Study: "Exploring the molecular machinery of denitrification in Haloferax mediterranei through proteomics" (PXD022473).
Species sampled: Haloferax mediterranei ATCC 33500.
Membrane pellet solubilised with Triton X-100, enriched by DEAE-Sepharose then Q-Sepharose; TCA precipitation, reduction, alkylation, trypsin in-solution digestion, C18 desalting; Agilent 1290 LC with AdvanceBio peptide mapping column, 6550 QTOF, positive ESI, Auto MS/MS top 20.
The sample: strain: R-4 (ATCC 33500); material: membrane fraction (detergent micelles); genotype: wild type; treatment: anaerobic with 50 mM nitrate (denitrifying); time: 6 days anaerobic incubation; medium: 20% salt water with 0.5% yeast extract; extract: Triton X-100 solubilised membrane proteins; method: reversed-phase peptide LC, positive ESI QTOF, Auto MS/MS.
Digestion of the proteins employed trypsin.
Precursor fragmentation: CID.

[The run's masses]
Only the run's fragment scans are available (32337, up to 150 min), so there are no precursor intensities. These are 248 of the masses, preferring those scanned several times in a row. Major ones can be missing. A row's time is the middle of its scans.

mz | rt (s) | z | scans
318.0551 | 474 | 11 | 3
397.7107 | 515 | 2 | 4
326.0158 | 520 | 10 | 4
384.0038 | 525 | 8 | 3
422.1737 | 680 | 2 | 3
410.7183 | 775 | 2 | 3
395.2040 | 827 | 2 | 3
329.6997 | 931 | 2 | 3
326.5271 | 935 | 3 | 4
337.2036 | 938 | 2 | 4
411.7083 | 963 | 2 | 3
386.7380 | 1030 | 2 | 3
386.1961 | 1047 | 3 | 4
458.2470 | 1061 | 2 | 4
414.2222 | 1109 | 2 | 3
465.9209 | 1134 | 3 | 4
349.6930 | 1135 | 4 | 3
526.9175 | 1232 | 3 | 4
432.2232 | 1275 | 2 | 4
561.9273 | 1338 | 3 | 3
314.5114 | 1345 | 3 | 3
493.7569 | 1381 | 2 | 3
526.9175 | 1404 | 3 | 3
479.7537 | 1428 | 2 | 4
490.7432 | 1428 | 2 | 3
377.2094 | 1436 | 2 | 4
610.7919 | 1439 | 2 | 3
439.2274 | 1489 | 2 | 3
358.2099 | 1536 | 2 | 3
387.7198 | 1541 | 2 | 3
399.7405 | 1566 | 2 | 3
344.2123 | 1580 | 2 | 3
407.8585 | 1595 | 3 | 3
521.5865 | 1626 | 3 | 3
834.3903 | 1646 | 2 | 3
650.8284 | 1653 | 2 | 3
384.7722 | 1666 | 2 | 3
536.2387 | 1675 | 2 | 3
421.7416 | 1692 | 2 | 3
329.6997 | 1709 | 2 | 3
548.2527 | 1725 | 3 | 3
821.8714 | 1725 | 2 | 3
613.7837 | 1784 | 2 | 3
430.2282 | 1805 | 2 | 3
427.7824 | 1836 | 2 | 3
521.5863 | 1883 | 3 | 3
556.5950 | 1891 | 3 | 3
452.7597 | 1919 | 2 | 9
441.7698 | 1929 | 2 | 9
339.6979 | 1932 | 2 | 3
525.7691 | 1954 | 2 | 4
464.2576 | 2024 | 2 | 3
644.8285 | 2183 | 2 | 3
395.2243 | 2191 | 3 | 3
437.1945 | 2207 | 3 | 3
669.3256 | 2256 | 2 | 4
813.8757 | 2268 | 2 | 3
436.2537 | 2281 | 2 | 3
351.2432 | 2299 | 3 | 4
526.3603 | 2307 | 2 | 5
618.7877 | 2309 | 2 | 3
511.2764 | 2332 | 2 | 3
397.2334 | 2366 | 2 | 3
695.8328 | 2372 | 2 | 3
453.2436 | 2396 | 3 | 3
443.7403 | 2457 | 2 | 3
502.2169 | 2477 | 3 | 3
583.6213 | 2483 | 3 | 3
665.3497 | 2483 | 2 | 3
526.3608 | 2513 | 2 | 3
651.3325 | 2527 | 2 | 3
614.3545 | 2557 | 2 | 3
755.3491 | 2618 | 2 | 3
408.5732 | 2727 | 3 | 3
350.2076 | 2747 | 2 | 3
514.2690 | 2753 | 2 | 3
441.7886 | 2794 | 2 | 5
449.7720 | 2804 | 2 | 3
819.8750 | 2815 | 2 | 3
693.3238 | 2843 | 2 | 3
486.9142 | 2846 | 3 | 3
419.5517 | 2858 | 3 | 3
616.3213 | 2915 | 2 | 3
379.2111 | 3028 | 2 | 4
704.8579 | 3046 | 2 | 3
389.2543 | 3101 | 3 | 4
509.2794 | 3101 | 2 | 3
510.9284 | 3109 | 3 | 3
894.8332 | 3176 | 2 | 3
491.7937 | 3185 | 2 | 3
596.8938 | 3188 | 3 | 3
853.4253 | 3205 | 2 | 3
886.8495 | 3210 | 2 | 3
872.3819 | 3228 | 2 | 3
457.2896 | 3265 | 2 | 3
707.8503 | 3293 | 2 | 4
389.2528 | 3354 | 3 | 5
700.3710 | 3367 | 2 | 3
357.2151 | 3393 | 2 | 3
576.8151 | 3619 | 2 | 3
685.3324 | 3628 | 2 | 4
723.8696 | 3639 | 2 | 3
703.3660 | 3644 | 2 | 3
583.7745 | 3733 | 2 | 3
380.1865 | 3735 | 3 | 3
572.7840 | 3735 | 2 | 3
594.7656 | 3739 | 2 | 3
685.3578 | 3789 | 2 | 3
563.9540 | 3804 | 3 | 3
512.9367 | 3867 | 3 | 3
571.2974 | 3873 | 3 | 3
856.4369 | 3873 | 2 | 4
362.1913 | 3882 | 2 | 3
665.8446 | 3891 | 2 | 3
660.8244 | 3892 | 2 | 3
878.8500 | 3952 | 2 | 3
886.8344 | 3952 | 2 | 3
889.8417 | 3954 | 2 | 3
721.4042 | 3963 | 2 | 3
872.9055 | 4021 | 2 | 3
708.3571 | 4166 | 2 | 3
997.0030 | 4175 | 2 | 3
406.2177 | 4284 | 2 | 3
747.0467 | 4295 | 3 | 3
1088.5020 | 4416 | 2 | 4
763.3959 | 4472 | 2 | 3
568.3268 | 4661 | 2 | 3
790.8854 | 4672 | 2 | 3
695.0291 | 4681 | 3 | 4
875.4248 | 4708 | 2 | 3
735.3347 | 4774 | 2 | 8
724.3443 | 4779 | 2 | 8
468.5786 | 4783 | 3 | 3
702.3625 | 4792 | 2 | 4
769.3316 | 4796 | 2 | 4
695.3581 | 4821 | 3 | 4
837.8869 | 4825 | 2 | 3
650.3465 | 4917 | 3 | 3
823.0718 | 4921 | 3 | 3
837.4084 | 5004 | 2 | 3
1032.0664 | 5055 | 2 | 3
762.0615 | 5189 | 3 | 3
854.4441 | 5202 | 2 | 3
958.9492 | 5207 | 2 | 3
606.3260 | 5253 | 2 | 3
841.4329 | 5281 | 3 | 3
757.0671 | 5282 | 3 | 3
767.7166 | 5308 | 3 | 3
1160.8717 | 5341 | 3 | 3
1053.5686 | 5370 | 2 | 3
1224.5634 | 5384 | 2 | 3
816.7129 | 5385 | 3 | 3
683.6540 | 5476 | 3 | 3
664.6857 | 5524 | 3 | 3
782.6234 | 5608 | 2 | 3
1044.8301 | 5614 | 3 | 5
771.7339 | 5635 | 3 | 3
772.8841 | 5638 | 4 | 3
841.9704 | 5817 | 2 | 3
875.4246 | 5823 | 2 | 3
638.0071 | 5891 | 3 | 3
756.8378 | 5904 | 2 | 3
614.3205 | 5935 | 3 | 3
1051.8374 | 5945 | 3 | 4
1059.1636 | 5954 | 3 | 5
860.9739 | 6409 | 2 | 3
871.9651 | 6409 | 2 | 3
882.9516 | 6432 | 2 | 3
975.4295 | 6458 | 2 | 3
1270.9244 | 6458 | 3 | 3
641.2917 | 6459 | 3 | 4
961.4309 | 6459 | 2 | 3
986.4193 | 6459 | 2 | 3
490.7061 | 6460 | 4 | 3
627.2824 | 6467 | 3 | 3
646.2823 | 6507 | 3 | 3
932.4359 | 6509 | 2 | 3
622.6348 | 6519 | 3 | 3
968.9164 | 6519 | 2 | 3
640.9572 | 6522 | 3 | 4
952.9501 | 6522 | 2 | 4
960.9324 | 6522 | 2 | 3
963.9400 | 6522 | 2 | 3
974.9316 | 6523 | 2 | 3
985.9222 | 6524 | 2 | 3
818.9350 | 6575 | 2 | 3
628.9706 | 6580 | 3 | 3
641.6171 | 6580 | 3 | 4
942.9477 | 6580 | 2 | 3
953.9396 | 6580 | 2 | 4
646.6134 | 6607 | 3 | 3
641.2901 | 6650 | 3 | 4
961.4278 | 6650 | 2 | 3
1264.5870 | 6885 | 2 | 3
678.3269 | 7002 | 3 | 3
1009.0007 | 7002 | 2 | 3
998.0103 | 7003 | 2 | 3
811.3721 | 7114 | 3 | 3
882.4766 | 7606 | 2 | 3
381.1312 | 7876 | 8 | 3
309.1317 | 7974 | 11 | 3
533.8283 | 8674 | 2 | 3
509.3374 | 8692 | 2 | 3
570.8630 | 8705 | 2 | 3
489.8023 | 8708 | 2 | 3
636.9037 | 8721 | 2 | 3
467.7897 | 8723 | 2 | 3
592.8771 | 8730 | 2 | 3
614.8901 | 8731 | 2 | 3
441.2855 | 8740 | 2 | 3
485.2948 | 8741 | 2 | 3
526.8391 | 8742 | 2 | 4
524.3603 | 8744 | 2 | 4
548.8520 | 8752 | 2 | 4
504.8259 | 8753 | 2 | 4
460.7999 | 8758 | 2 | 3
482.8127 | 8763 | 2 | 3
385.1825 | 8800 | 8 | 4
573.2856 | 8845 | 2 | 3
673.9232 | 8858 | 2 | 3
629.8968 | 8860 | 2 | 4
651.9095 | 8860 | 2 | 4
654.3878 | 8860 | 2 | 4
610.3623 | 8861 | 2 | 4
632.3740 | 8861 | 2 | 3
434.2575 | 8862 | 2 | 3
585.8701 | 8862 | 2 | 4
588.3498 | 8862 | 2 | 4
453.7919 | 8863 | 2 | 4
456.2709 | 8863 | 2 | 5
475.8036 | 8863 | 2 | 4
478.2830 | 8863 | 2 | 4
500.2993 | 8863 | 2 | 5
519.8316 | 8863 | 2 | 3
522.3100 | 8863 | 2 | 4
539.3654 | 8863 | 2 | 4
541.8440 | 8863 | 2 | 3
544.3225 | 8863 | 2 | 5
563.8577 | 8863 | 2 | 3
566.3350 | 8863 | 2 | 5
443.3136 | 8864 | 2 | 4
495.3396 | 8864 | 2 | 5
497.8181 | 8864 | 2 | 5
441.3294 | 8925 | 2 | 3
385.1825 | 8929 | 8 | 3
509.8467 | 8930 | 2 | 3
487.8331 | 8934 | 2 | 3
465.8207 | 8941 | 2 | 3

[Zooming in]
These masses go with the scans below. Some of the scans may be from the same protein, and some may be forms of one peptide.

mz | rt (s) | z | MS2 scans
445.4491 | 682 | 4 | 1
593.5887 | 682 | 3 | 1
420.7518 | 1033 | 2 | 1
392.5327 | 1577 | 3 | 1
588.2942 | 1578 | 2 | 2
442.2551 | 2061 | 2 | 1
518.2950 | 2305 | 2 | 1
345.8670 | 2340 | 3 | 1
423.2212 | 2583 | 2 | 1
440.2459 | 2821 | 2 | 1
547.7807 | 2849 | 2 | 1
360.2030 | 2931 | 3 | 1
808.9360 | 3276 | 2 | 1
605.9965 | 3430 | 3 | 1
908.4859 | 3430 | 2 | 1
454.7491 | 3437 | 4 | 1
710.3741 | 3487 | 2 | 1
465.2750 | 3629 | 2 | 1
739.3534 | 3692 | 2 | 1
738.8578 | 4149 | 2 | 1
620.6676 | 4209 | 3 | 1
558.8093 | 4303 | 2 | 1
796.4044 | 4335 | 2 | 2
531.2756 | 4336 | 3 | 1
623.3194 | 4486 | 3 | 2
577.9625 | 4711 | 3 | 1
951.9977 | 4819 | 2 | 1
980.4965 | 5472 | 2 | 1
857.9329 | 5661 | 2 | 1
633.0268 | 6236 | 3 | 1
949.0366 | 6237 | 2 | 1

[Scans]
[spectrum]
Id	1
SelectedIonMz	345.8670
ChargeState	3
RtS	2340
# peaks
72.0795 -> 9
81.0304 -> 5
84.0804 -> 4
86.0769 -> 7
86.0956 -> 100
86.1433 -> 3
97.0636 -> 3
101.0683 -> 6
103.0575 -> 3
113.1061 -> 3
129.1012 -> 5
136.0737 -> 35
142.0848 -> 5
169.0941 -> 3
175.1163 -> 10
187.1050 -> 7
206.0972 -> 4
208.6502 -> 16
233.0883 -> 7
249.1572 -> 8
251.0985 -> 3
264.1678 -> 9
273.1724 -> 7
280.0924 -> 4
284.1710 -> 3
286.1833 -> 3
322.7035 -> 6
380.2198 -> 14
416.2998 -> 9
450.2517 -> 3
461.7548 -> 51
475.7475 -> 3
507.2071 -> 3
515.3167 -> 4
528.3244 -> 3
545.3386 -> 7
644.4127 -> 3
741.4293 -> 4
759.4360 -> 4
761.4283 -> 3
Call: LYDVELKR 99%
Labelled peaks: 175.1163 [y1]; 416.2998 [y3]; 208.6502 [y3 2+]; 545.3386 [y4]; 273.1724 [y4 2+]; 644.4127 [y5]; 322.7035 [y5 2+]; 759.4360 [y6]; 380.2198 [y6 2+]; 461.7548 [y7 2+]; 286.1833 [y2-NH3]; 528.3244 [y4-NH3]; 264.1678 [y4-H2O 2+]; 741.4293 [y6-H2O]; 249.1572 [a2]; 507.2071 [internal-YDVE]; 72.0795 [V immonium]; 84.0804 [K-NH3 immonium]; 86.0956 [L/I immonium]; 136.0737 [Y immonium]

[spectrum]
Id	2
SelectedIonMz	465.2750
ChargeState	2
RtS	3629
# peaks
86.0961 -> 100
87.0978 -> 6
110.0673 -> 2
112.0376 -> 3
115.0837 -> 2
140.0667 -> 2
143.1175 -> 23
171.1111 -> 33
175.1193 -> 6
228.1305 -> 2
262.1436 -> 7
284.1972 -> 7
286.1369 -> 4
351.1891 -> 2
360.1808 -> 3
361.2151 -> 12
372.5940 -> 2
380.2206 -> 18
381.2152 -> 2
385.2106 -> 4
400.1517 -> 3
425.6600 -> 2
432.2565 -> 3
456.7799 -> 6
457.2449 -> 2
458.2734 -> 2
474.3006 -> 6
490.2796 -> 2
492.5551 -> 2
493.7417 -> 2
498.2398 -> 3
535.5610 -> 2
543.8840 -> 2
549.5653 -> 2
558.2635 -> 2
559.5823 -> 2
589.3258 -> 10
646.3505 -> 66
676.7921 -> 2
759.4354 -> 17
Call: GLIGDIVSR 99%
Labelled peaks: 175.1193 [y1]; 361.2151 [y3]; 474.3006 [y4]; 589.3258 [y5]; 646.3505 [y6]; 759.4354 [y7]; 380.2206 [y7 2+]; 171.1111 [b2]; 284.1972 [b3]; 143.1175 [a2]; 286.1369 [internal-IGD]; 86.0961 [L/I immonium]; 87.0978 [L/I immonium iso1]

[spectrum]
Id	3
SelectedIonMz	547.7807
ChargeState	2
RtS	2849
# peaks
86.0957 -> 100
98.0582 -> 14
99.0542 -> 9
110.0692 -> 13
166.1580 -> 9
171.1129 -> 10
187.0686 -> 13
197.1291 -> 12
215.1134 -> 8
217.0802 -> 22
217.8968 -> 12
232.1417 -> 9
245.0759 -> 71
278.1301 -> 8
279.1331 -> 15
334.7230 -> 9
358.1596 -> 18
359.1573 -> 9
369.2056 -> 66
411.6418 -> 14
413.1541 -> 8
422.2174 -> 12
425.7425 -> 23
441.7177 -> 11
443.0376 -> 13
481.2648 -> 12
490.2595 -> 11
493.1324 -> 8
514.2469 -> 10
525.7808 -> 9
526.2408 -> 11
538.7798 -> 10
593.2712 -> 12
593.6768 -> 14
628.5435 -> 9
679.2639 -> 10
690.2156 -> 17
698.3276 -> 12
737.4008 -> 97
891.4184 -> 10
Call: DELPGTHLGR 25%
Labelled peaks: 232.1417 [y2]; 737.4008 [y7]; 369.2056 [y7 2+]; 425.7425 [y8 2+]; 245.0759 [b2]; 358.1596 [b3]; 215.1134 [y2-NH3]; 481.2648 [y9-H2O 2+]; 217.0802 [a2]; 538.7798 [precursor-H2O 2+]; 171.1129 [internal-LG]; 86.0957 [L/I immonium]; 110.0692 [H immonium]

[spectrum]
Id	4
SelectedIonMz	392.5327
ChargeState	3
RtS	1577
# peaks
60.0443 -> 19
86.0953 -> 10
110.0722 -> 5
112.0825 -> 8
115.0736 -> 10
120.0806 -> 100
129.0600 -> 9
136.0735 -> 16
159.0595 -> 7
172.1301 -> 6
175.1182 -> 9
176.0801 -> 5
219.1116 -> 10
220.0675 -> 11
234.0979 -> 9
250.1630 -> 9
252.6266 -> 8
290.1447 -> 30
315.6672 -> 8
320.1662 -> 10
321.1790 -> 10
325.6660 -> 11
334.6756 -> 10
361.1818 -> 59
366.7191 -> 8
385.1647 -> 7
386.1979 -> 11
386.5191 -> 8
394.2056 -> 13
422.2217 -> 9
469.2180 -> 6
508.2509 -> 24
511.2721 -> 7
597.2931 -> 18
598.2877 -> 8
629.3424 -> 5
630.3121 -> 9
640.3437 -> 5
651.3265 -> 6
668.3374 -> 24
Call: SLHTTGAFADR 99%
Labelled peaks: 175.1182 [y1]; 290.1447 [y2]; 361.1818 [y3]; 508.2509 [y4]; 597.2931 [b6]; 668.3374 [b7]; 334.6756 [b7 2+]; 320.1662 [b3-H2O]; 325.6660 [b7-H2O 2+]; 60.0443 [a1]; 640.3437 [a7]; 219.1116 [internal-AF]; 86.0953 [L/I immonium]; 110.0722 [H immonium]; 120.0806 [F immonium]

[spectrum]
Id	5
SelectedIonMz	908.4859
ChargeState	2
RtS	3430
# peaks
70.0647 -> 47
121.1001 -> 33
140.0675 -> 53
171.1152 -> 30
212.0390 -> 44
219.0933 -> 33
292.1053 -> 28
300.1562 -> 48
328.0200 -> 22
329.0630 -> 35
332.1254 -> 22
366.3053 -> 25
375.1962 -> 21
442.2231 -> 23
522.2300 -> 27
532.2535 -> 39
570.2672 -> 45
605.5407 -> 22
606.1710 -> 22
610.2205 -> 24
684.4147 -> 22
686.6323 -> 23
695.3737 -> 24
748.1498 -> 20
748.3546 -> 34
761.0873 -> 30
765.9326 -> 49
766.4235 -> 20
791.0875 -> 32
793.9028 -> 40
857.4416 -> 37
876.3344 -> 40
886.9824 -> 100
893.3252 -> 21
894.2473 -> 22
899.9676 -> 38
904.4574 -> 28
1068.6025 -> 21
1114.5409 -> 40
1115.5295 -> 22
Call: not identified

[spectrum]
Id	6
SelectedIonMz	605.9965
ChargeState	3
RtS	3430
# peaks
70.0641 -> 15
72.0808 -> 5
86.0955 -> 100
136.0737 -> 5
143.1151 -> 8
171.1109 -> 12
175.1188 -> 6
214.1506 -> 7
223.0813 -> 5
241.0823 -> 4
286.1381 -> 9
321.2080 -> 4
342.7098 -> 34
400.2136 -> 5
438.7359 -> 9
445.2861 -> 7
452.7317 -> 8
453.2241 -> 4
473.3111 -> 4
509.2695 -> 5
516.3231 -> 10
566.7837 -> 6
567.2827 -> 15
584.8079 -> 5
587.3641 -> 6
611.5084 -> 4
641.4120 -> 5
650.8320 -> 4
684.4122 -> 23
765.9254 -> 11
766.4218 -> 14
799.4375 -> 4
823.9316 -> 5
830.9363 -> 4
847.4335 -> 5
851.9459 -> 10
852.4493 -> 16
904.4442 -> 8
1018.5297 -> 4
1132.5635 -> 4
Call: IGDPVEHGVIDPAAVK(carb)R 90%
Labelled peaks: 175.1188 [y1]; 445.2861 [y3]; 516.3231 [y4]; 587.3641 [y5]; 684.4122 [y6]; 342.7098 [y6 2+]; 799.4375 [y7]; 765.9254 [y14 2+]; 851.9459 [y16 2+]; 171.1109 [b2]; 286.1381 [b3]; 904.4442 [b9]; 452.7317 [b9 2+]; 509.2695 [b10 2+]; 1132.5635 [b11]; 566.7837 [b11 2+]; 650.8320 [b13 2+]; 143.1151 [a2]; 70.0641 [P immonium]; 72.0808 [V immonium]; 86.0955 [L/I immonium]; 766.4218 [y14 2+ iso1]; 852.4493 [y16 2+ iso1]

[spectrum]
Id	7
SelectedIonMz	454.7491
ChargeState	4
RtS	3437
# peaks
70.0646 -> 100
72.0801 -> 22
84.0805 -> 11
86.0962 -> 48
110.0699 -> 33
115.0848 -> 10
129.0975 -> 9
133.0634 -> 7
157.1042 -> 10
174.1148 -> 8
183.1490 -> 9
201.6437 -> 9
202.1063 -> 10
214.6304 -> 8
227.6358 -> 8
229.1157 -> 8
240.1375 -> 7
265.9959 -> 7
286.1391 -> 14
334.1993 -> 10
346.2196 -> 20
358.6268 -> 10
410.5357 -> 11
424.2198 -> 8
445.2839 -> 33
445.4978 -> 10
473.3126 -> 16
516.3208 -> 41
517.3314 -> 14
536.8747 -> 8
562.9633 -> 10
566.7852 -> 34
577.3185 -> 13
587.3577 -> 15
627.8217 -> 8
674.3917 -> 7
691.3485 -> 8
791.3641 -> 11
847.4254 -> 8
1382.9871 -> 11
Call: IGDPVEHGVIDPAAVK(carb)R 40%
Labelled peaks: 346.2196 [y2]; 445.2839 [y3]; 516.3208 [y4]; 587.3577 [y5]; 286.1391 [b3]; 566.7852 [b11 2+]; 214.6304 [y3-NH3 2+]; 334.1993 [y6-NH3 2+]; 229.1157 [internal-VE]; 70.0646 [P immonium]; 72.0801 [V immonium]; 86.0962 [L/I immonium]; 110.0699 [H immonium]

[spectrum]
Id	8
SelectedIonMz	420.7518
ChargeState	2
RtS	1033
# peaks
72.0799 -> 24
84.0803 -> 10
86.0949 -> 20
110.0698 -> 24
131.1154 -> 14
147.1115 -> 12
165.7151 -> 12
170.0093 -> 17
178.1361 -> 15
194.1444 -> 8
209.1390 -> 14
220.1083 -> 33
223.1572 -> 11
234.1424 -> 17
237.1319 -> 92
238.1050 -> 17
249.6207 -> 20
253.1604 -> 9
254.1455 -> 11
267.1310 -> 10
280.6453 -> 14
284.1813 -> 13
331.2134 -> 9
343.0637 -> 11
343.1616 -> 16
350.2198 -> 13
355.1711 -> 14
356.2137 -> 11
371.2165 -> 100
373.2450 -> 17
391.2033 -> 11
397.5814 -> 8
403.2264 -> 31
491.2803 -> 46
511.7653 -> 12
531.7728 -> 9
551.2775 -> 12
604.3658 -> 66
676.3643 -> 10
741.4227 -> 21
Call: VHIGTVSK 99%
Labelled peaks: 147.1115 [y1]; 234.1424 [y2]; 491.2803 [y5]; 604.3658 [y6]; 741.4227 [y7]; 371.2165 [y7 2+]; 237.1319 [b2]; 350.2198 [b3]; 676.3643 [b7-H2O]; 209.1390 [a2]; 72.0799 [V immonium]; 84.0803 [K-NH3 immonium]; 86.0949 [L/I immonium]; 110.0698 [H immonium]

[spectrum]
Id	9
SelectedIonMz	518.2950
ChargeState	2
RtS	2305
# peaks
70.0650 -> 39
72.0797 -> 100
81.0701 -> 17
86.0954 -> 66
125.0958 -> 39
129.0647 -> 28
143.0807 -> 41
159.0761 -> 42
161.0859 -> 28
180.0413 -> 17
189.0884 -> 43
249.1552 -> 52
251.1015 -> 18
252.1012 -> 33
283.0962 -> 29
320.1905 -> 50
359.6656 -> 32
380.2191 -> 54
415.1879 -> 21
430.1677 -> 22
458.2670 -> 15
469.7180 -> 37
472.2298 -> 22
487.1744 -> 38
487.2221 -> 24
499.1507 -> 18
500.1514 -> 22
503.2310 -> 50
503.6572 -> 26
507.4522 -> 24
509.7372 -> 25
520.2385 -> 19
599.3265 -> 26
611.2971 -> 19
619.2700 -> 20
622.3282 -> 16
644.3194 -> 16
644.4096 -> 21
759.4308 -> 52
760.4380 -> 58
Same neutral mass as scan 1, at another charge. Recurring here: that scan's y5, y6 and y6 2+.
Call: LYDVELKR 80%
Labelled peaks: 644.4096 [y5]; 759.4308 [y6]; 380.2191 [y6 2+]; 249.1552 [a2]; 72.0797 [V immonium]; 86.0954 [L/I immonium]

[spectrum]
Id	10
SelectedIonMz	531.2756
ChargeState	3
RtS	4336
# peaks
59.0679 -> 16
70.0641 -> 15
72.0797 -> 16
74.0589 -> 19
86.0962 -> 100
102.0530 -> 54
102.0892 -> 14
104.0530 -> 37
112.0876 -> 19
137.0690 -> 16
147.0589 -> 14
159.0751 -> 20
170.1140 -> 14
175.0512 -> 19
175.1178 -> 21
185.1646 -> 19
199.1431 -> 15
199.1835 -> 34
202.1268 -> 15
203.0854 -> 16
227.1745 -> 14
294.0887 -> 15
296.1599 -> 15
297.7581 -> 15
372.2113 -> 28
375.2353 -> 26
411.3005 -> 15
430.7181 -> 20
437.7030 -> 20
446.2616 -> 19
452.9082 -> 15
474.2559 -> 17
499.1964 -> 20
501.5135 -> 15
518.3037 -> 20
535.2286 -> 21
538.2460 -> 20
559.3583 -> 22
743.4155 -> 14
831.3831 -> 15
Call: EAIESATEAATMIVR 60%
Labelled peaks: 175.1178 [y1]; 518.3037 [y4]; 831.3831 [b8]; 743.4155 [y7-H2O]; 372.2113 [y7-H2O 2+]; 296.1599 [b3-H2O]; 102.0530 [a1]; 72.0797 [V immonium]; 74.0589 [T immonium]; 86.0962 [L/I immonium]; 104.0530 [M immonium]; 112.0876 [R-NH3 immonium]

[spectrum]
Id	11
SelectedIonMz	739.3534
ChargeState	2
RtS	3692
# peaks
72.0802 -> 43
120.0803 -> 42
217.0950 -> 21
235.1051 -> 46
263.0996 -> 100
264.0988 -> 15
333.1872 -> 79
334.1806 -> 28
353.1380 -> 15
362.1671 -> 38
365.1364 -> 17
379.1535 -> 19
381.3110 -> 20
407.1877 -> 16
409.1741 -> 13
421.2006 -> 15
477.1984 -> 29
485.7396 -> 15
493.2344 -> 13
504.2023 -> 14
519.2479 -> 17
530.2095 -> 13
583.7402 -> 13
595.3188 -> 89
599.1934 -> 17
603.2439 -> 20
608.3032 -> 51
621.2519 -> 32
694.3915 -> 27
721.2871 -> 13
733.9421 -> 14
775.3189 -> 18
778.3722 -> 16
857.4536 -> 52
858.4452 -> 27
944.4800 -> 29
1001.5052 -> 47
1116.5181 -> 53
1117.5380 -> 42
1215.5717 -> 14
Call: FDVDGSYVYVSAR 99%
Labelled peaks: 333.1872 [y3]; 595.3188 [y5]; 694.3915 [y6]; 857.4536 [y7]; 944.4800 [y8]; 1001.5052 [y9]; 1116.5181 [y10]; 608.3032 [y11 2+]; 263.0996 [b2]; 362.1671 [b3]; 477.1984 [b4]; 621.2519 [b6]; 603.2439 [b6-H2O]; 235.1051 [a2]; 334.1806 [a3]; 72.0802 [V immonium]; 120.0803 [F immonium]

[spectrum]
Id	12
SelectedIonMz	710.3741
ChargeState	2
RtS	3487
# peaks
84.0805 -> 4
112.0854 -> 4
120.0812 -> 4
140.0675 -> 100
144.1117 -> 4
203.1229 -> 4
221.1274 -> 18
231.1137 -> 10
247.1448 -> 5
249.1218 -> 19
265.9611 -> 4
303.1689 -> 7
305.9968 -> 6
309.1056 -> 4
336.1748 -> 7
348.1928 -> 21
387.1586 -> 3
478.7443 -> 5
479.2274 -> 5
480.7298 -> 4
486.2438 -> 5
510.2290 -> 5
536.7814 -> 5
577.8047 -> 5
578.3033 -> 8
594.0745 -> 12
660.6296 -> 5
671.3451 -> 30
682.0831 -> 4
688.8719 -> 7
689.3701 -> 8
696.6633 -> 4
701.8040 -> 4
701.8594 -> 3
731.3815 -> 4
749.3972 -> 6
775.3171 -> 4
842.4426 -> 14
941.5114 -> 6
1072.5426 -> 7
Call: TFVMVK(carb)PDGVQR 40%
Labelled peaks: 671.3451 [y6]; 336.1748 [y6 2+]; 842.4426 [y7]; 941.5114 [y8]; 1072.5426 [y9]; 536.7814 [y9 2+]; 249.1218 [b2]; 348.1928 [b3]; 479.2274 [b4]; 578.3033 [b5]; 749.3972 [b6]; 577.8047 [y10-NH3 2+]; 231.1137 [b2-H2O]; 731.3815 [b6-H2O]; 221.1274 [a2]; 701.8594 [precursor-NH3 2+]; 247.1448 [internal-FV]; 112.0854 [R-NH3 immonium]; 120.0812 [F immonium]

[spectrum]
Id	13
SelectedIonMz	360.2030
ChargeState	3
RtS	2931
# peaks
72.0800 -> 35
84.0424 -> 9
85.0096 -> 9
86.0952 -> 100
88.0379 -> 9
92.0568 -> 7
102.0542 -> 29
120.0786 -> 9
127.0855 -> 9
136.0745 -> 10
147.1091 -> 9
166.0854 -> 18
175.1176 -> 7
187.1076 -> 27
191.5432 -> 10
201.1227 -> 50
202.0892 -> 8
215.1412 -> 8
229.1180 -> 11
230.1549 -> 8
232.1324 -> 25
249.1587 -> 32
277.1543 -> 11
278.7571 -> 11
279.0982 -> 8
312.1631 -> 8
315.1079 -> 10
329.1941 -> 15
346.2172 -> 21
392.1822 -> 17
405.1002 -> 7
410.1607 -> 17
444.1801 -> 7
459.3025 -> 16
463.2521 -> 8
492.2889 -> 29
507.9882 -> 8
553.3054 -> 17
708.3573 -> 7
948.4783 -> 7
Against scan 1, this peptide measures about 43.01 Da heavier. Shared peaks include that scan's y1. Moved by the same mass, divided by the ion's charge: scan 1's y3 to 459.3025, y3 2+ to 230.1549.
Call: LYDVELK(carb)R 90%
Labelled peaks: 175.1176 [y1]; 346.2172 [y2]; 459.3025 [y3]; 230.1549 [y3 2+]; 277.1543 [b2]; 392.1822 [b3]; 329.1941 [y2-NH3]; 948.4783 [y7-NH3]; 249.1587 [a2]; 201.1227 [internal-VE-CO]; 229.1180 [internal-VE]; 279.0982 [internal-YD]; 72.0800 [V immonium]; 86.0952 [L/I immonium]; 88.0379 [D immonium]; 102.0542 [E immonium]; 136.0745 [Y immonium]

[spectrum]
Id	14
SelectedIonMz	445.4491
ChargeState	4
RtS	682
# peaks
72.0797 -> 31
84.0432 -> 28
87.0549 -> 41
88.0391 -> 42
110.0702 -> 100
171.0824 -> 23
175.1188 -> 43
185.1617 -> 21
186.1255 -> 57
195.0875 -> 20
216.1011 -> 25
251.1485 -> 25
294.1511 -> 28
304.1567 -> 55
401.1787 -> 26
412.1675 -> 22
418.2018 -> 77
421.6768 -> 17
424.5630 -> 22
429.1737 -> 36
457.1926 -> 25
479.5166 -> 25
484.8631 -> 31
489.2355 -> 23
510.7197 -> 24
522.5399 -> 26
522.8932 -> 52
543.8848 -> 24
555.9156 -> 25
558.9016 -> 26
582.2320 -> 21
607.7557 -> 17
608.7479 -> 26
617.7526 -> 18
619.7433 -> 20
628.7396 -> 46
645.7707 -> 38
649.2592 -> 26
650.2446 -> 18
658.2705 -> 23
Call: NVIHGSDHEDEGANER 90%
Labelled peaks: 175.1188 [y1]; 304.1567 [y2]; 418.2018 [y3]; 489.2355 [y4]; 658.2705 [y12 2+]; 484.8631 [y13 3+]; 645.7707 [b12 2+]; 401.1787 [y3-NH3]; 649.2592 [y12-H2O 2+]; 608.7479 [b11-NH3 2+]; 87.0549 [a1]; 186.1255 [a2]; 195.0875 [internal-HG]; 251.1485 [internal-IH]; 72.0797 [V immonium]; 84.0432 [E-H2O immonium]; 88.0391 [D immonium]; 110.0702 [H immonium]

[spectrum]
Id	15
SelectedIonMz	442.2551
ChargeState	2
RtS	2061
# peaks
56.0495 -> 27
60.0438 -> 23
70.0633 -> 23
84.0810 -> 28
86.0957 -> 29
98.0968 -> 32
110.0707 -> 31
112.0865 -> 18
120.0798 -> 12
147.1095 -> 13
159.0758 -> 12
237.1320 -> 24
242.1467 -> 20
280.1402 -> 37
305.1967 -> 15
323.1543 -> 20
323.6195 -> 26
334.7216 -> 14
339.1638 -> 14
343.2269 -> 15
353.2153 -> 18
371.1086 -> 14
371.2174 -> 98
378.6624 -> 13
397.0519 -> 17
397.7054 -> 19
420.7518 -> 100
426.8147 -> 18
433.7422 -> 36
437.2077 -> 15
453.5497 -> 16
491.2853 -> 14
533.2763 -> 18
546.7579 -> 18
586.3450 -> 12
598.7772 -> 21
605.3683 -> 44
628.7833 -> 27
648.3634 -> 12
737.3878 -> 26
Relative to scan 8, this peptide measures about 43.01 Da heavier. The peaks in common include scan 8's y5 and y7 2+. Shifted by that mass: scan 8's b2 to 280.1402.
Call: (carb)-VHIGTVSK 85%
Labelled peaks: 491.2853 [y5]; 371.2174 [y7 2+]; 280.1402 [b2]; 737.3878 [b7]; 586.3450 [y6-H2O]; 533.2763 [b5-H2O]; 433.7422 [precursor-NH3 2+]; 60.0438 [S immonium]; 84.0810 [K-NH3 immonium]; 86.0957 [L/I immonium]; 110.0707 [H immonium]

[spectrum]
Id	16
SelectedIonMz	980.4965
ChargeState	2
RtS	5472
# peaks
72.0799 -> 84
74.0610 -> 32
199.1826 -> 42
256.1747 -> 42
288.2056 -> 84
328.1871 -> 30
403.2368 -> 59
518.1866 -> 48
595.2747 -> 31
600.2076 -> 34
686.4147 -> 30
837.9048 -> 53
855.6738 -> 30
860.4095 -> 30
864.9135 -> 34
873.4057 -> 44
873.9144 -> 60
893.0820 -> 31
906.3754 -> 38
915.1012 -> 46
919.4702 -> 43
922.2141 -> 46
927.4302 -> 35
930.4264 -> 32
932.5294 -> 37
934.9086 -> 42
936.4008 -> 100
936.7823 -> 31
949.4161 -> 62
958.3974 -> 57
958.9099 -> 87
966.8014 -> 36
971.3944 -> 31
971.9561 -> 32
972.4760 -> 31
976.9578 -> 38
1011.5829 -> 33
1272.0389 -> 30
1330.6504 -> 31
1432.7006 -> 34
Call: TLAENTGM(ox)DPIDALVDLR 90%
Labelled peaks: 288.2056 [y2]; 403.2368 [y3]; 686.4147 [y6]; 1011.5829 [y9]; 1330.6504 [y12]; 837.9048 [y15 2+]; 873.4057 [y16 2+]; 864.9135 [y16-NH3 2+]; 74.0610 [a1]; 971.9561 [precursor-NH3 2+]; 328.1871 [internal-LVD]; 72.0799 [V immonium]; 873.9144 [y16 2+ iso1]

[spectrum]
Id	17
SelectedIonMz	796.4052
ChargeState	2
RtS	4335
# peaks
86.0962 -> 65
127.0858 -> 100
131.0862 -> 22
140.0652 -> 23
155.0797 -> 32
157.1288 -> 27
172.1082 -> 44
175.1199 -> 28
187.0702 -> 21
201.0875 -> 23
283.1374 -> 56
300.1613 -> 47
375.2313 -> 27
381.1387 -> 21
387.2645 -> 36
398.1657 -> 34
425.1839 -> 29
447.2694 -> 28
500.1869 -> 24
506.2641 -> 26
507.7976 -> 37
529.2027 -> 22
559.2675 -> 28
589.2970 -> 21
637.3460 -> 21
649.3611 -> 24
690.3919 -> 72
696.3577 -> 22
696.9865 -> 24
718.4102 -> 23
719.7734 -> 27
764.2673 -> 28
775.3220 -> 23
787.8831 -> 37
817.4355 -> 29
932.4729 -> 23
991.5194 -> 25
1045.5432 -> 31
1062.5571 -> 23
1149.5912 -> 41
Call: EAIESATEAATMIVR 99%
Labelled peaks: 175.1199 [y1]; 387.2645 [y3]; 690.3919 [y6]; 991.5194 [y9]; 1062.5571 [y10]; 1149.5912 [y11]; 696.3577 [y13 2+]; 201.0875 [b2]; 1045.5432 [y10-NH3]; 787.8831 [precursor-NH3 2+]; 86.0962 [L/I immonium]

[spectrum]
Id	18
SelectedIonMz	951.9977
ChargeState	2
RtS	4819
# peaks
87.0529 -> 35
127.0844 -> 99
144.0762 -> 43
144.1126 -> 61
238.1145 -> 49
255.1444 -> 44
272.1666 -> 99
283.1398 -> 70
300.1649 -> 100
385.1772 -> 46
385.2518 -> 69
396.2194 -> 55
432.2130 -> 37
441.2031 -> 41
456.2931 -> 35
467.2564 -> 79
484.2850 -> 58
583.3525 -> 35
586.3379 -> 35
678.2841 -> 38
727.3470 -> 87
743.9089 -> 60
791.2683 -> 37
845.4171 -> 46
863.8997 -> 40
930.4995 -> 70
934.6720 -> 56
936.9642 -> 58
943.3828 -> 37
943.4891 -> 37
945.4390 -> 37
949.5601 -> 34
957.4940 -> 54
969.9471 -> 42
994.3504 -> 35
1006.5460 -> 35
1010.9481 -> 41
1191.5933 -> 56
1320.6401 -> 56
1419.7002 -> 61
Call: K(carb)QLAVEAYADSVEALPR 90%
Labelled peaks: 272.1666 [y2]; 385.2518 [y3]; 456.2931 [y4]; 957.4940 [y9]; 1191.5933 [y11]; 1320.6401 [y12]; 1419.7002 [y13]; 300.1649 [b2]; 484.2850 [b4]; 583.3525 [b5]; 255.1444 [y2-NH3]; 283.1398 [b2-NH3]; 396.2194 [b3-NH3]; 467.2564 [b4-NH3]; 144.1126 [a1]; 943.4891 [precursor-NH3 2+]

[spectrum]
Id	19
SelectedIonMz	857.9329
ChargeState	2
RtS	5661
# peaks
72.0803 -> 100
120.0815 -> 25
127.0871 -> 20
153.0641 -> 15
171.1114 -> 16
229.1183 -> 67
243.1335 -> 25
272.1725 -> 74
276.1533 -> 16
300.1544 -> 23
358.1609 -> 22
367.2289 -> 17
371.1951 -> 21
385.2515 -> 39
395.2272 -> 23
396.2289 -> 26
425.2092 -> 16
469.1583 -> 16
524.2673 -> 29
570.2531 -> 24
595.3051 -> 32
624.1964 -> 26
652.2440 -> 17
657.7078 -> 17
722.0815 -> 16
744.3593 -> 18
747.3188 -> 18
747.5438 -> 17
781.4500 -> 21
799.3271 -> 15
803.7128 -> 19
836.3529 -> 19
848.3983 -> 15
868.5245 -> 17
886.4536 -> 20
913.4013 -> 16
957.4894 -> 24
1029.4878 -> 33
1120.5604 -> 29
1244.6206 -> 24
Against scan 18, this peptide measures about 188.13 Da lighter. Shared peaks include that scan's y2, y3 and y9. Moved by the same mass: that scan's b5 to 395.2272 (b4 here).
Call: (pyro)-QLAVEAYADSVEALPR 90%
Labelled peaks: 272.1725 [y2]; 385.2515 [y3]; 886.4536 [y8]; 957.4894 [y9]; 1120.5604 [y10]; 395.2272 [b4]; 524.2673 [b5]; 595.3051 [b6]; 367.2289 [a4]; 300.1544 [internal-AVE]; 72.0803 [V immonium]

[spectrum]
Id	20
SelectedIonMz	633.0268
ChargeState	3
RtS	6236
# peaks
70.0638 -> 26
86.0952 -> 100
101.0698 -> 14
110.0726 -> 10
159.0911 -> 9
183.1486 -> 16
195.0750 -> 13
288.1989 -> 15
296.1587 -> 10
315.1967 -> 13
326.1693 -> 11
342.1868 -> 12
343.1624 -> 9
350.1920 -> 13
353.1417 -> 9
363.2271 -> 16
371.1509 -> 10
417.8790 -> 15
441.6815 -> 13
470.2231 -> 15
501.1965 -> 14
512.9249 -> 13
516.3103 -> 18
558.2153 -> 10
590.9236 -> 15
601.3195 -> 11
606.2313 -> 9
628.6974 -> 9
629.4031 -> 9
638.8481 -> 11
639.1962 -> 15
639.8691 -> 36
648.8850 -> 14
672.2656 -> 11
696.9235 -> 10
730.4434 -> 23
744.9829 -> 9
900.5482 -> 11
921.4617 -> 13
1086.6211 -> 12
Call: ETGTVLPIDAGLTIEVLR 90%
Labelled peaks: 288.1989 [y2]; 516.3103 [y4]; 629.4031 [y5]; 315.1967 [y5 2+]; 730.4434 [y6]; 900.5482 [y8]; 1086.6211 [y10]; 648.8850 [y12 2+]; 601.3195 [b6]; 639.8691 [y12-H2O 2+]; 371.1509 [b4-H2O]; 470.2231 [b5-H2O]; 326.1693 [internal-PID]; 70.0638 [P immonium]; 86.0952 [L/I immonium]

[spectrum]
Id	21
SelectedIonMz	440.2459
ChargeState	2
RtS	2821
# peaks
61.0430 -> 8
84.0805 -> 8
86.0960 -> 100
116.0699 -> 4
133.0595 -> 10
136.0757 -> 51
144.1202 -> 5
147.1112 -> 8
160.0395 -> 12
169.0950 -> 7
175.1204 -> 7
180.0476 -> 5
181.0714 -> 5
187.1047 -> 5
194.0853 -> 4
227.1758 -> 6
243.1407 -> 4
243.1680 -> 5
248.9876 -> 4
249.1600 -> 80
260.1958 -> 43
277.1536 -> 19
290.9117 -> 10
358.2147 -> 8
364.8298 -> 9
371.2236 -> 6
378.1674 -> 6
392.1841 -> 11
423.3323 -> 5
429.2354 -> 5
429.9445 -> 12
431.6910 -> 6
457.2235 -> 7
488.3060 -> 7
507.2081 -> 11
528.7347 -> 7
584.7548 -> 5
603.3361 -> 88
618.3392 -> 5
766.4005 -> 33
Compared with scan 1, the neutral mass is about 156.10 Da lighter. Moved by the same mass: that scan's y3 to 260.1958 (y2 here), y5 to 488.3060 (y4 here), y6 to 603.3361 (y5 here).
Call: LYDVELK 99%
Labelled peaks: 147.1112 [y1]; 260.1958 [y2]; 488.3060 [y4]; 603.3361 [y5]; 766.4005 [y6]; 277.1536 [b2]; 392.1841 [b3]; 243.1680 [y2-NH3]; 371.2236 [y3-H2O]; 249.1600 [a2]; 378.1674 [internal-YDV]; 507.2081 [internal-YDVE]; 84.0805 [K-NH3 immonium]; 86.0960 [L/I immonium]; 136.0757 [Y immonium]

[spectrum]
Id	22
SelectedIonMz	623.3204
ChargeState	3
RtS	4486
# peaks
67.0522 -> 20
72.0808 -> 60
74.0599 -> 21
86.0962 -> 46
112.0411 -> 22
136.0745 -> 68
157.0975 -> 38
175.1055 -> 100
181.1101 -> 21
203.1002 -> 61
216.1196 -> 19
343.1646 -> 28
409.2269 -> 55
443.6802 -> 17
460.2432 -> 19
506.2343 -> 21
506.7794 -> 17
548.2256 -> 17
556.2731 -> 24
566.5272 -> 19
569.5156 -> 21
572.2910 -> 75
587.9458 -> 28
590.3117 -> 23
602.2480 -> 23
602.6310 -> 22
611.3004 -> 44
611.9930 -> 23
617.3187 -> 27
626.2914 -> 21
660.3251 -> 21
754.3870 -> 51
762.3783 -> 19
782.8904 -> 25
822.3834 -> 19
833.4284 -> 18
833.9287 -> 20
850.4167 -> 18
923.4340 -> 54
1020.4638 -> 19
Call: TTTGPFGVALTYSYPHR 90%
Labelled peaks: 409.2269 [y3]; 572.2910 [y4]; 822.3834 [y6]; 923.4340 [y7]; 754.3870 [y13 2+]; 782.8904 [y14 2+]; 833.4284 [y15 2+]; 203.1002 [b2]; 343.1646 [b4-H2O]; 74.0599 [a1]; 175.1055 [a2]; 617.3187 [precursor-H2O 3+]; 157.0975 [internal-GV]; 72.0808 [V immonium]; 86.0962 [L/I immonium]; 136.0745 [Y immonium]; 833.9287 [y15 2+ iso1]

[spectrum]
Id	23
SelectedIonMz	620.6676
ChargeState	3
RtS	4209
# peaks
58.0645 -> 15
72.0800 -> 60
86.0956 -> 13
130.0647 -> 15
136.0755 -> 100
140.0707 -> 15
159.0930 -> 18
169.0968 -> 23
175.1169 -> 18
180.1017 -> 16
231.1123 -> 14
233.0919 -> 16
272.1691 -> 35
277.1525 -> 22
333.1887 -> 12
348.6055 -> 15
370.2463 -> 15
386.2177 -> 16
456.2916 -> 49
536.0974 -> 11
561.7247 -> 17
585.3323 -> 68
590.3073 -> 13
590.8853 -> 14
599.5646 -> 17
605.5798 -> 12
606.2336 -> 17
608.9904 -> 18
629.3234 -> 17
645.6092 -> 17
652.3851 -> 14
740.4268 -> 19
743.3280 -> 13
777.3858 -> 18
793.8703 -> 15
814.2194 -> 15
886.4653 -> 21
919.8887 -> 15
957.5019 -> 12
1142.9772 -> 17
Against scan 18, the neutral mass is about 43.00 Da lighter. Shared peaks include that scan's y2, y4 and y9.
Call: KQLAVEAYADSVEALPR 99%
Labelled peaks: 175.1169 [y1]; 272.1691 [y2]; 456.2916 [y4]; 585.3323 [y5]; 386.2177 [y7 2+]; 886.4653 [y8]; 957.5019 [y9]; 370.2463 [b3]; 740.4268 [b7]; 629.3234 [b12-H2O 2+]; 72.0800 [V immonium]; 86.0956 [L/I immonium]; 136.0755 [Y immonium]

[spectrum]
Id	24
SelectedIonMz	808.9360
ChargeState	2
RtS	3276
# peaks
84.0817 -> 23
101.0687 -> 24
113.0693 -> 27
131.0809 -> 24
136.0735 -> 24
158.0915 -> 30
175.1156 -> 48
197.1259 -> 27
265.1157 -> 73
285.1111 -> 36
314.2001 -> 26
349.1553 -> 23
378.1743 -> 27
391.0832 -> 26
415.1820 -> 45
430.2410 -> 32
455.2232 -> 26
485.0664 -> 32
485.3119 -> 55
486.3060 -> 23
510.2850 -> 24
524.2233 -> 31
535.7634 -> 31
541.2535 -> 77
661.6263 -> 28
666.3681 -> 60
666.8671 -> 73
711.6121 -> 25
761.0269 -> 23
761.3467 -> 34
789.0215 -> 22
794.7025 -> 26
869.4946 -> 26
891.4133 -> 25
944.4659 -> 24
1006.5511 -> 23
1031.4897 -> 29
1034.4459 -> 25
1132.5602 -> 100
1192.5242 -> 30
Against scan 6, the neutral mass is about 199.11 Da lighter. Recurring here: that scan's b11. Moved by the same mass, divided by the ion's charge: that scan's y6 to 485.3119 (y5 here), y14 2+ to 666.3681 (y13 2+ here).
Call: IGDPVEHGVIDPAAVK 90%
Labelled peaks: 485.3119 [y5]; 869.4946 [y9]; 1006.5511 [y10]; 666.3681 [y13 2+]; 1132.5602 [b11]; 84.0817 [K-NH3 immonium]; 666.8671 [y13 2+ iso1]

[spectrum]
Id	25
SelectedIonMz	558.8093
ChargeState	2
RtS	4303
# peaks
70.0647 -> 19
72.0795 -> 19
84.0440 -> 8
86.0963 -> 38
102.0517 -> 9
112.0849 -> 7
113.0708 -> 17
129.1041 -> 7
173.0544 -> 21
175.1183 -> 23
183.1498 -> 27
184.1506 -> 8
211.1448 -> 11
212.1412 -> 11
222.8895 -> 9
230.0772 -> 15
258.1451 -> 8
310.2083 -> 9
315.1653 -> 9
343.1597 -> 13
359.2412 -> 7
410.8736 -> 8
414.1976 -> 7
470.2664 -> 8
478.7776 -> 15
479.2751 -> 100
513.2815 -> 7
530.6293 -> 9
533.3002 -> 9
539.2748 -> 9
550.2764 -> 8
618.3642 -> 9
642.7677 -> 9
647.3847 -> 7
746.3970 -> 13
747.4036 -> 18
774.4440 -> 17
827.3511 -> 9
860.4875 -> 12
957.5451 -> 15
Call: (carb)-EGIAGIISTGR 90%
Labelled peaks: 175.1183 [y1]; 533.3002 [y5]; 774.4440 [y8]; 173.0544 [b1]; 230.0772 [b2]; 343.1597 [b3]; 414.1976 [b4]; 315.1653 [a3]; 84.0440 [E-H2O immonium]; 86.0963 [L/I immonium]; 112.0849 [R-NH3 immonium]

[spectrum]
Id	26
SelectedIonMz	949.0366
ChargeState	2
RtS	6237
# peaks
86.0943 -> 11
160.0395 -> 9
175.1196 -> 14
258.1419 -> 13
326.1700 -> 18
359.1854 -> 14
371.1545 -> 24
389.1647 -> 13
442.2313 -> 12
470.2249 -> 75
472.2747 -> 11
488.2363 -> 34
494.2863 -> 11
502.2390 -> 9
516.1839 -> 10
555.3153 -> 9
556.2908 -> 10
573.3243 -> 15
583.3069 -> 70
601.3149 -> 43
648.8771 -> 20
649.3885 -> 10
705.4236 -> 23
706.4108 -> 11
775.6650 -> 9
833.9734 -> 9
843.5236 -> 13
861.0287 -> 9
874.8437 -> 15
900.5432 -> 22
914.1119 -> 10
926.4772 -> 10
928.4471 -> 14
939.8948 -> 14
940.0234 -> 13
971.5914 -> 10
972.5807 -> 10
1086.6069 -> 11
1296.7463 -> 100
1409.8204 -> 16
The same neutral mass as scan 20, in a different charge state and at about the same time. Shared peaks include scan 20's b6, y8, y10 and y12 2+.
Call: ETGTVLPIDAGLTIEVLR 90%
Labelled peaks: 175.1196 [y1]; 843.5236 [y7]; 900.5432 [y8]; 971.5914 [y9]; 1086.6069 [y10]; 1296.7463 [y12]; 648.8771 [y12 2+]; 1409.8204 [y13]; 705.4236 [y13 2+]; 833.9734 [y16 2+]; 389.1647 [b4]; 488.2363 [b5]; 601.3149 [b6]; 926.4772 [b9]; 371.1545 [b4-H2O]; 470.2249 [b5-H2O]; 583.3069 [b6-H2O]; 573.3243 [a6]; 940.0234 [precursor-H2O 2+]; 258.1419 [internal-GTV]; 326.1700 [internal-PID]; 86.0943 [L/I immonium]

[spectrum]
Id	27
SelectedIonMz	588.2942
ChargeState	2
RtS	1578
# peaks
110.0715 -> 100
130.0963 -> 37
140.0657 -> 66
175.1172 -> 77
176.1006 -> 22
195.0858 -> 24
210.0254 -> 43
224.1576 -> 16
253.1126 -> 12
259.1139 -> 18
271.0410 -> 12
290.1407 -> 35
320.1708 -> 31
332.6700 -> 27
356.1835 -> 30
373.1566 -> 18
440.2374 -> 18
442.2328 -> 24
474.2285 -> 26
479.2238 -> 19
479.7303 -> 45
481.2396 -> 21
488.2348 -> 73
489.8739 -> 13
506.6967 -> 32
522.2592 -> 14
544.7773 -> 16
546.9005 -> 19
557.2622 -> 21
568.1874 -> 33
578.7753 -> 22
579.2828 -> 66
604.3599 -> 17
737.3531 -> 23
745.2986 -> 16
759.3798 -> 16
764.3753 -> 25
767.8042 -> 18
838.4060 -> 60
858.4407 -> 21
Call: SLHTTGAFADR 99%
Labelled peaks: 175.1172 [y1]; 290.1407 [y2]; 579.2828 [y5]; 737.3531 [y7]; 838.4060 [y8]; 488.2348 [y9 2+]; 544.7773 [y10 2+]; 479.2238 [y9-H2O 2+]; 479.7303 [y9-NH3 2+]; 320.1708 [b3-H2O]; 522.2592 [b5-H2O]; 110.0715 [H immonium]

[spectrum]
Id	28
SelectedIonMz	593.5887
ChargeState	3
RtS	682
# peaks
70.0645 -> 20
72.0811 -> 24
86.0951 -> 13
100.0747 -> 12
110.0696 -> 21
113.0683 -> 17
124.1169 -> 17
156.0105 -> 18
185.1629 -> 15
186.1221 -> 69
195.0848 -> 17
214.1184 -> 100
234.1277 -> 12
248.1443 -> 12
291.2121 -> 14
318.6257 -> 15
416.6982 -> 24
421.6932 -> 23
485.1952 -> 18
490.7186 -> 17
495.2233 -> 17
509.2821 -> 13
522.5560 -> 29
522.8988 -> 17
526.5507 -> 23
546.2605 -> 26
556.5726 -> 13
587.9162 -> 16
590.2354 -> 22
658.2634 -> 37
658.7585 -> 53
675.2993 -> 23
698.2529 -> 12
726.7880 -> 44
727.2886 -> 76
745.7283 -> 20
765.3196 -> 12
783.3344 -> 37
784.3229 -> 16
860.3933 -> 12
Call: NVIHGSDHEDEGANER 90%
Labelled peaks: 546.2605 [y5]; 675.2993 [y6]; 658.2634 [y12 2+]; 726.7880 [y13 2+]; 783.3344 [y14 2+]; 522.5560 [y14 3+]; 214.1184 [b2]; 860.3933 [b8]; 495.2233 [b9 2+]; 421.6932 [b8-H2O 2+]; 186.1221 [a2]; 587.9162 [precursor-NH3 3+]; 195.0848 [internal-HG]; 72.0811 [V immonium]; 86.0951 [L/I immonium]; 110.0696 [H immonium]; 727.2886 [y13 2+ iso1]

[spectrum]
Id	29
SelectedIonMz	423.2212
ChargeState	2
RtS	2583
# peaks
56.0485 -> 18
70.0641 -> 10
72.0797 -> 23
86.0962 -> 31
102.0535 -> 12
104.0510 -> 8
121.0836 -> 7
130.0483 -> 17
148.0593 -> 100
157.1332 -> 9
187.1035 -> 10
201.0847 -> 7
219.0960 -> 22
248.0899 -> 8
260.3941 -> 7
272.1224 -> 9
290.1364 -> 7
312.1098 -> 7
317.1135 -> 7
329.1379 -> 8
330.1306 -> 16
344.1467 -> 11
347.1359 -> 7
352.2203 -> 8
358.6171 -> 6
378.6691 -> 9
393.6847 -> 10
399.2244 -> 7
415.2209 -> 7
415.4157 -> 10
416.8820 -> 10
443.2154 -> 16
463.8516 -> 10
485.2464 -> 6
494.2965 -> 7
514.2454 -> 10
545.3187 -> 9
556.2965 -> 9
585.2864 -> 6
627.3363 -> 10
Call: IDDVIAAE 90%
Labelled peaks: 148.0593 [y1]; 219.0960 [y2]; 290.1364 [y3]; 344.1467 [b3]; 443.2154 [b4]; 556.2965 [b5]; 627.3363 [b6]; 130.0483 [y1-H2O]; 201.0847 [y2-H2O]; 272.1224 [y3-H2O]; 415.2209 [a4]; 330.1306 [internal-DDV]; 399.2244 [internal-DVIA]; 72.0797 [V immonium]; 86.0962 [L/I immonium]

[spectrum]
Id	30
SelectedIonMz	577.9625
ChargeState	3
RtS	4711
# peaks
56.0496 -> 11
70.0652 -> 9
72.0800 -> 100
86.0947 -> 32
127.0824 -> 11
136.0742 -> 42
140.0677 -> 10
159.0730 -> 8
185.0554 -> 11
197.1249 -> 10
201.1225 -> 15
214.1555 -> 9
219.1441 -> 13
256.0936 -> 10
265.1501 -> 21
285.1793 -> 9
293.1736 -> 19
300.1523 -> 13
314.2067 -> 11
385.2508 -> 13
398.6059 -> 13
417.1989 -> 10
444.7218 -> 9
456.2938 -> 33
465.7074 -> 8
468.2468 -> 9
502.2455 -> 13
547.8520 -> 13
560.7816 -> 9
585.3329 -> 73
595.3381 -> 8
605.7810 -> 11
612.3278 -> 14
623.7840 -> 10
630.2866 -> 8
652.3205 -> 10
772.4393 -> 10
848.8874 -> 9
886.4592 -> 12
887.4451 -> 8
Compared with scan 19, this peptide measures about 17.01 Da heavier. Shared peaks include scan 19's y3 and y8. Moved by the same mass: that scan's b6 to 612.3278.
Call: QLAVEAYADSVEALPR 90%
Labelled peaks: 385.2508 [y3]; 456.2938 [y4]; 585.3329 [y5]; 293.1736 [y5 2+]; 886.4592 [y8]; 560.7816 [y10 2+]; 612.3278 [b6]; 652.3205 [y12-NH3 2+]; 214.1555 [a2]; 300.1523 [internal-AVE]; 70.0652 [P immonium]; 72.0800 [V immonium]; 86.0947 [L/I immonium]; 136.0742 [Y immonium]

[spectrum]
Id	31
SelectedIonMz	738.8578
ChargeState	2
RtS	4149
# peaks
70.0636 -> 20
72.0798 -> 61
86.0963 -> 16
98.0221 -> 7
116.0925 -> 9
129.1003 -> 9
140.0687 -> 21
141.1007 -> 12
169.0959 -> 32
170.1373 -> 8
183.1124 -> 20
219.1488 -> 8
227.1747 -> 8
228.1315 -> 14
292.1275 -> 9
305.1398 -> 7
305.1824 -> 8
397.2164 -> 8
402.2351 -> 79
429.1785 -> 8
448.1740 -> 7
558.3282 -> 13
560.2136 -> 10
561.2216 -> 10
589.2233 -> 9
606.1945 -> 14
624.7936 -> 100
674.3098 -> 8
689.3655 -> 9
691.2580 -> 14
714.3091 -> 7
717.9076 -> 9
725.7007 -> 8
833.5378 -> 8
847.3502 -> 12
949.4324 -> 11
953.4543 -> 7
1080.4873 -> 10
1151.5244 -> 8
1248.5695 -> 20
Call: GAVPAMEMMGVPTGK selected as M+1 99%
Labelled peaks: 305.1824 [y3]; 402.2351 [y4]; 558.3282 [y6]; 689.3655 [y7]; 1080.4873 [y10]; 1151.5244 [y11]; 1248.5695 [y12]; 624.7936 [y12 2+]; 228.1315 [b3]; 141.1007 [internal-PA-CO]; 169.0959 [internal-PA]; 429.1785 [internal-PAME]; 691.2580 [internal-PAMEMM]; 70.0636 [P immonium]; 72.0798 [V immonium]

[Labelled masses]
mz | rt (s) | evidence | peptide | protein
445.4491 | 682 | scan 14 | NVIHGSDHEDEGANER | ndk
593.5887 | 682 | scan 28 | NVIHGSDHEDEGANER | ndk
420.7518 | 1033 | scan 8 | VHIGTVSK | Iron transporter (M0IN56)
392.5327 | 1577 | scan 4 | SLHTTGAFADR | Iron transporter (M0IN56)
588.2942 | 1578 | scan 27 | SLHTTGAFADR | Iron transporter (M0IN56)
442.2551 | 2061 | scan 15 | (carb)-VHIGTVSK | Iron transporter (M0IN56)
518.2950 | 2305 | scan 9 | LYDVELKR (uncertain) | Iron transporter (M0IN56), if the peptide is right
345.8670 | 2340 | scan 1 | LYDVELKR | Iron transporter (M0IN56)
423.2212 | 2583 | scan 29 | IDDVIAAE | Thermosome subunit (A0A4P8P7U9)
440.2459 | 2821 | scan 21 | LYDVELK | Iron transporter (M0IN56)
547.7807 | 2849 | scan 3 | DELPGTHLGR (only a guess) | Iron transporter (M0IN56), if the peptide is right
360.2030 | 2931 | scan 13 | LYDVELK(carb)R | Iron transporter (M0IN56)
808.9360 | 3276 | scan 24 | IGDPVEHGVIDPAAVK | Thermosome subunit (A0A4P8P7U9)
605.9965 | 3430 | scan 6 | IGDPVEHGVIDPAAVK(carb)R | Thermosome subunit (A0A4P8P7U9)
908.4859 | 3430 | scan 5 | no label | -
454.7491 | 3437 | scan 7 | IGDPVEHGVIDPAAVK(carb)R (only a guess) | Thermosome subunit (A0A4P8P7U9), if the peptide is right
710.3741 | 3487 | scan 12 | TFVMVK(carb)PDGVQR (only a guess) | ndk, if the peptide is right
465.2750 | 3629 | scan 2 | GLIGDIVSR | ndk
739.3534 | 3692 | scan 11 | FDVDGSYVYVSAR | Iron transporter (M0IN56)
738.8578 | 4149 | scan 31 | GAVPAMEMMGVPTGK selected as M+1 | Iron transporter (M0IN56)
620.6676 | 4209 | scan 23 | KQLAVEAYADSVEALPR | Thermosome subunit (A0A4P8P7U9)
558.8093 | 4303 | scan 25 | (carb)-EGIAGIISTGR | Thermosome subunit (A0A4P8P7U9)
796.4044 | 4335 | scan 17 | EAIESATEAATMIVR | Thermosome subunit (A0A4P8P7U9)
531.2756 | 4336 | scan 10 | EAIESATEAATMIVR (uncertain) | Thermosome subunit (A0A4P8P7U9), if the peptide is right
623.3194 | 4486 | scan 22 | TTTGPFGVALTYSYPHR | Iron transporter (M0IN56)
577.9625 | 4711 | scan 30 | QLAVEAYADSVEALPR | Thermosome subunit (A0A4P8P7U9)
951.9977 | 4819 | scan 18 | K(carb)QLAVEAYADSVEALPR | Thermosome subunit (A0A4P8P7U9)
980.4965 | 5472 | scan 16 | TLAENTGM(ox)DPIDALVDLR | Thermosome subunit (A0A4P8P7U9)
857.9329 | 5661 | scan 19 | (pyro)-QLAVEAYADSVEALPR | Thermosome subunit (A0A4P8P7U9)
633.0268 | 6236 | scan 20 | ETGTVLPIDAGLTIEVLR | Iron transporter (M0IN56)
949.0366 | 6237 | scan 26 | ETGTVLPIDAGLTIEVLR | Iron transporter (M0IN56)

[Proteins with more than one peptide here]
- Scans 1, 4, 8, 11, 13, 15, 20, 21, 22, 26, 27 and 31: 8 peptides of Iron transporter (C439_18213, M0IN56). These scans cover residues 72-88, 118-135, 173-191, 209-216, 225-239 and 272-284 of its 369 residues. Scans 3 and 9 may belong here too.
- Scans 2, 14 and 28: 2 peptides of Nucleoside diphosphate kinase (ndk, I3R868). These scans cover residues 19-27 and 115-130 of its 154 residues. Scan 12 may belong here too.
- Scans 6, 16, 17, 18, 19, 23, 24, 25, 29 and 30: 8 peptides of Thermosome subunit (E6P09_06720, A0A4P8P7U9). These scans cover residues 427-461, 467-477 and 481-520 of its 520 residues. Scans 7 and 10 may belong here too.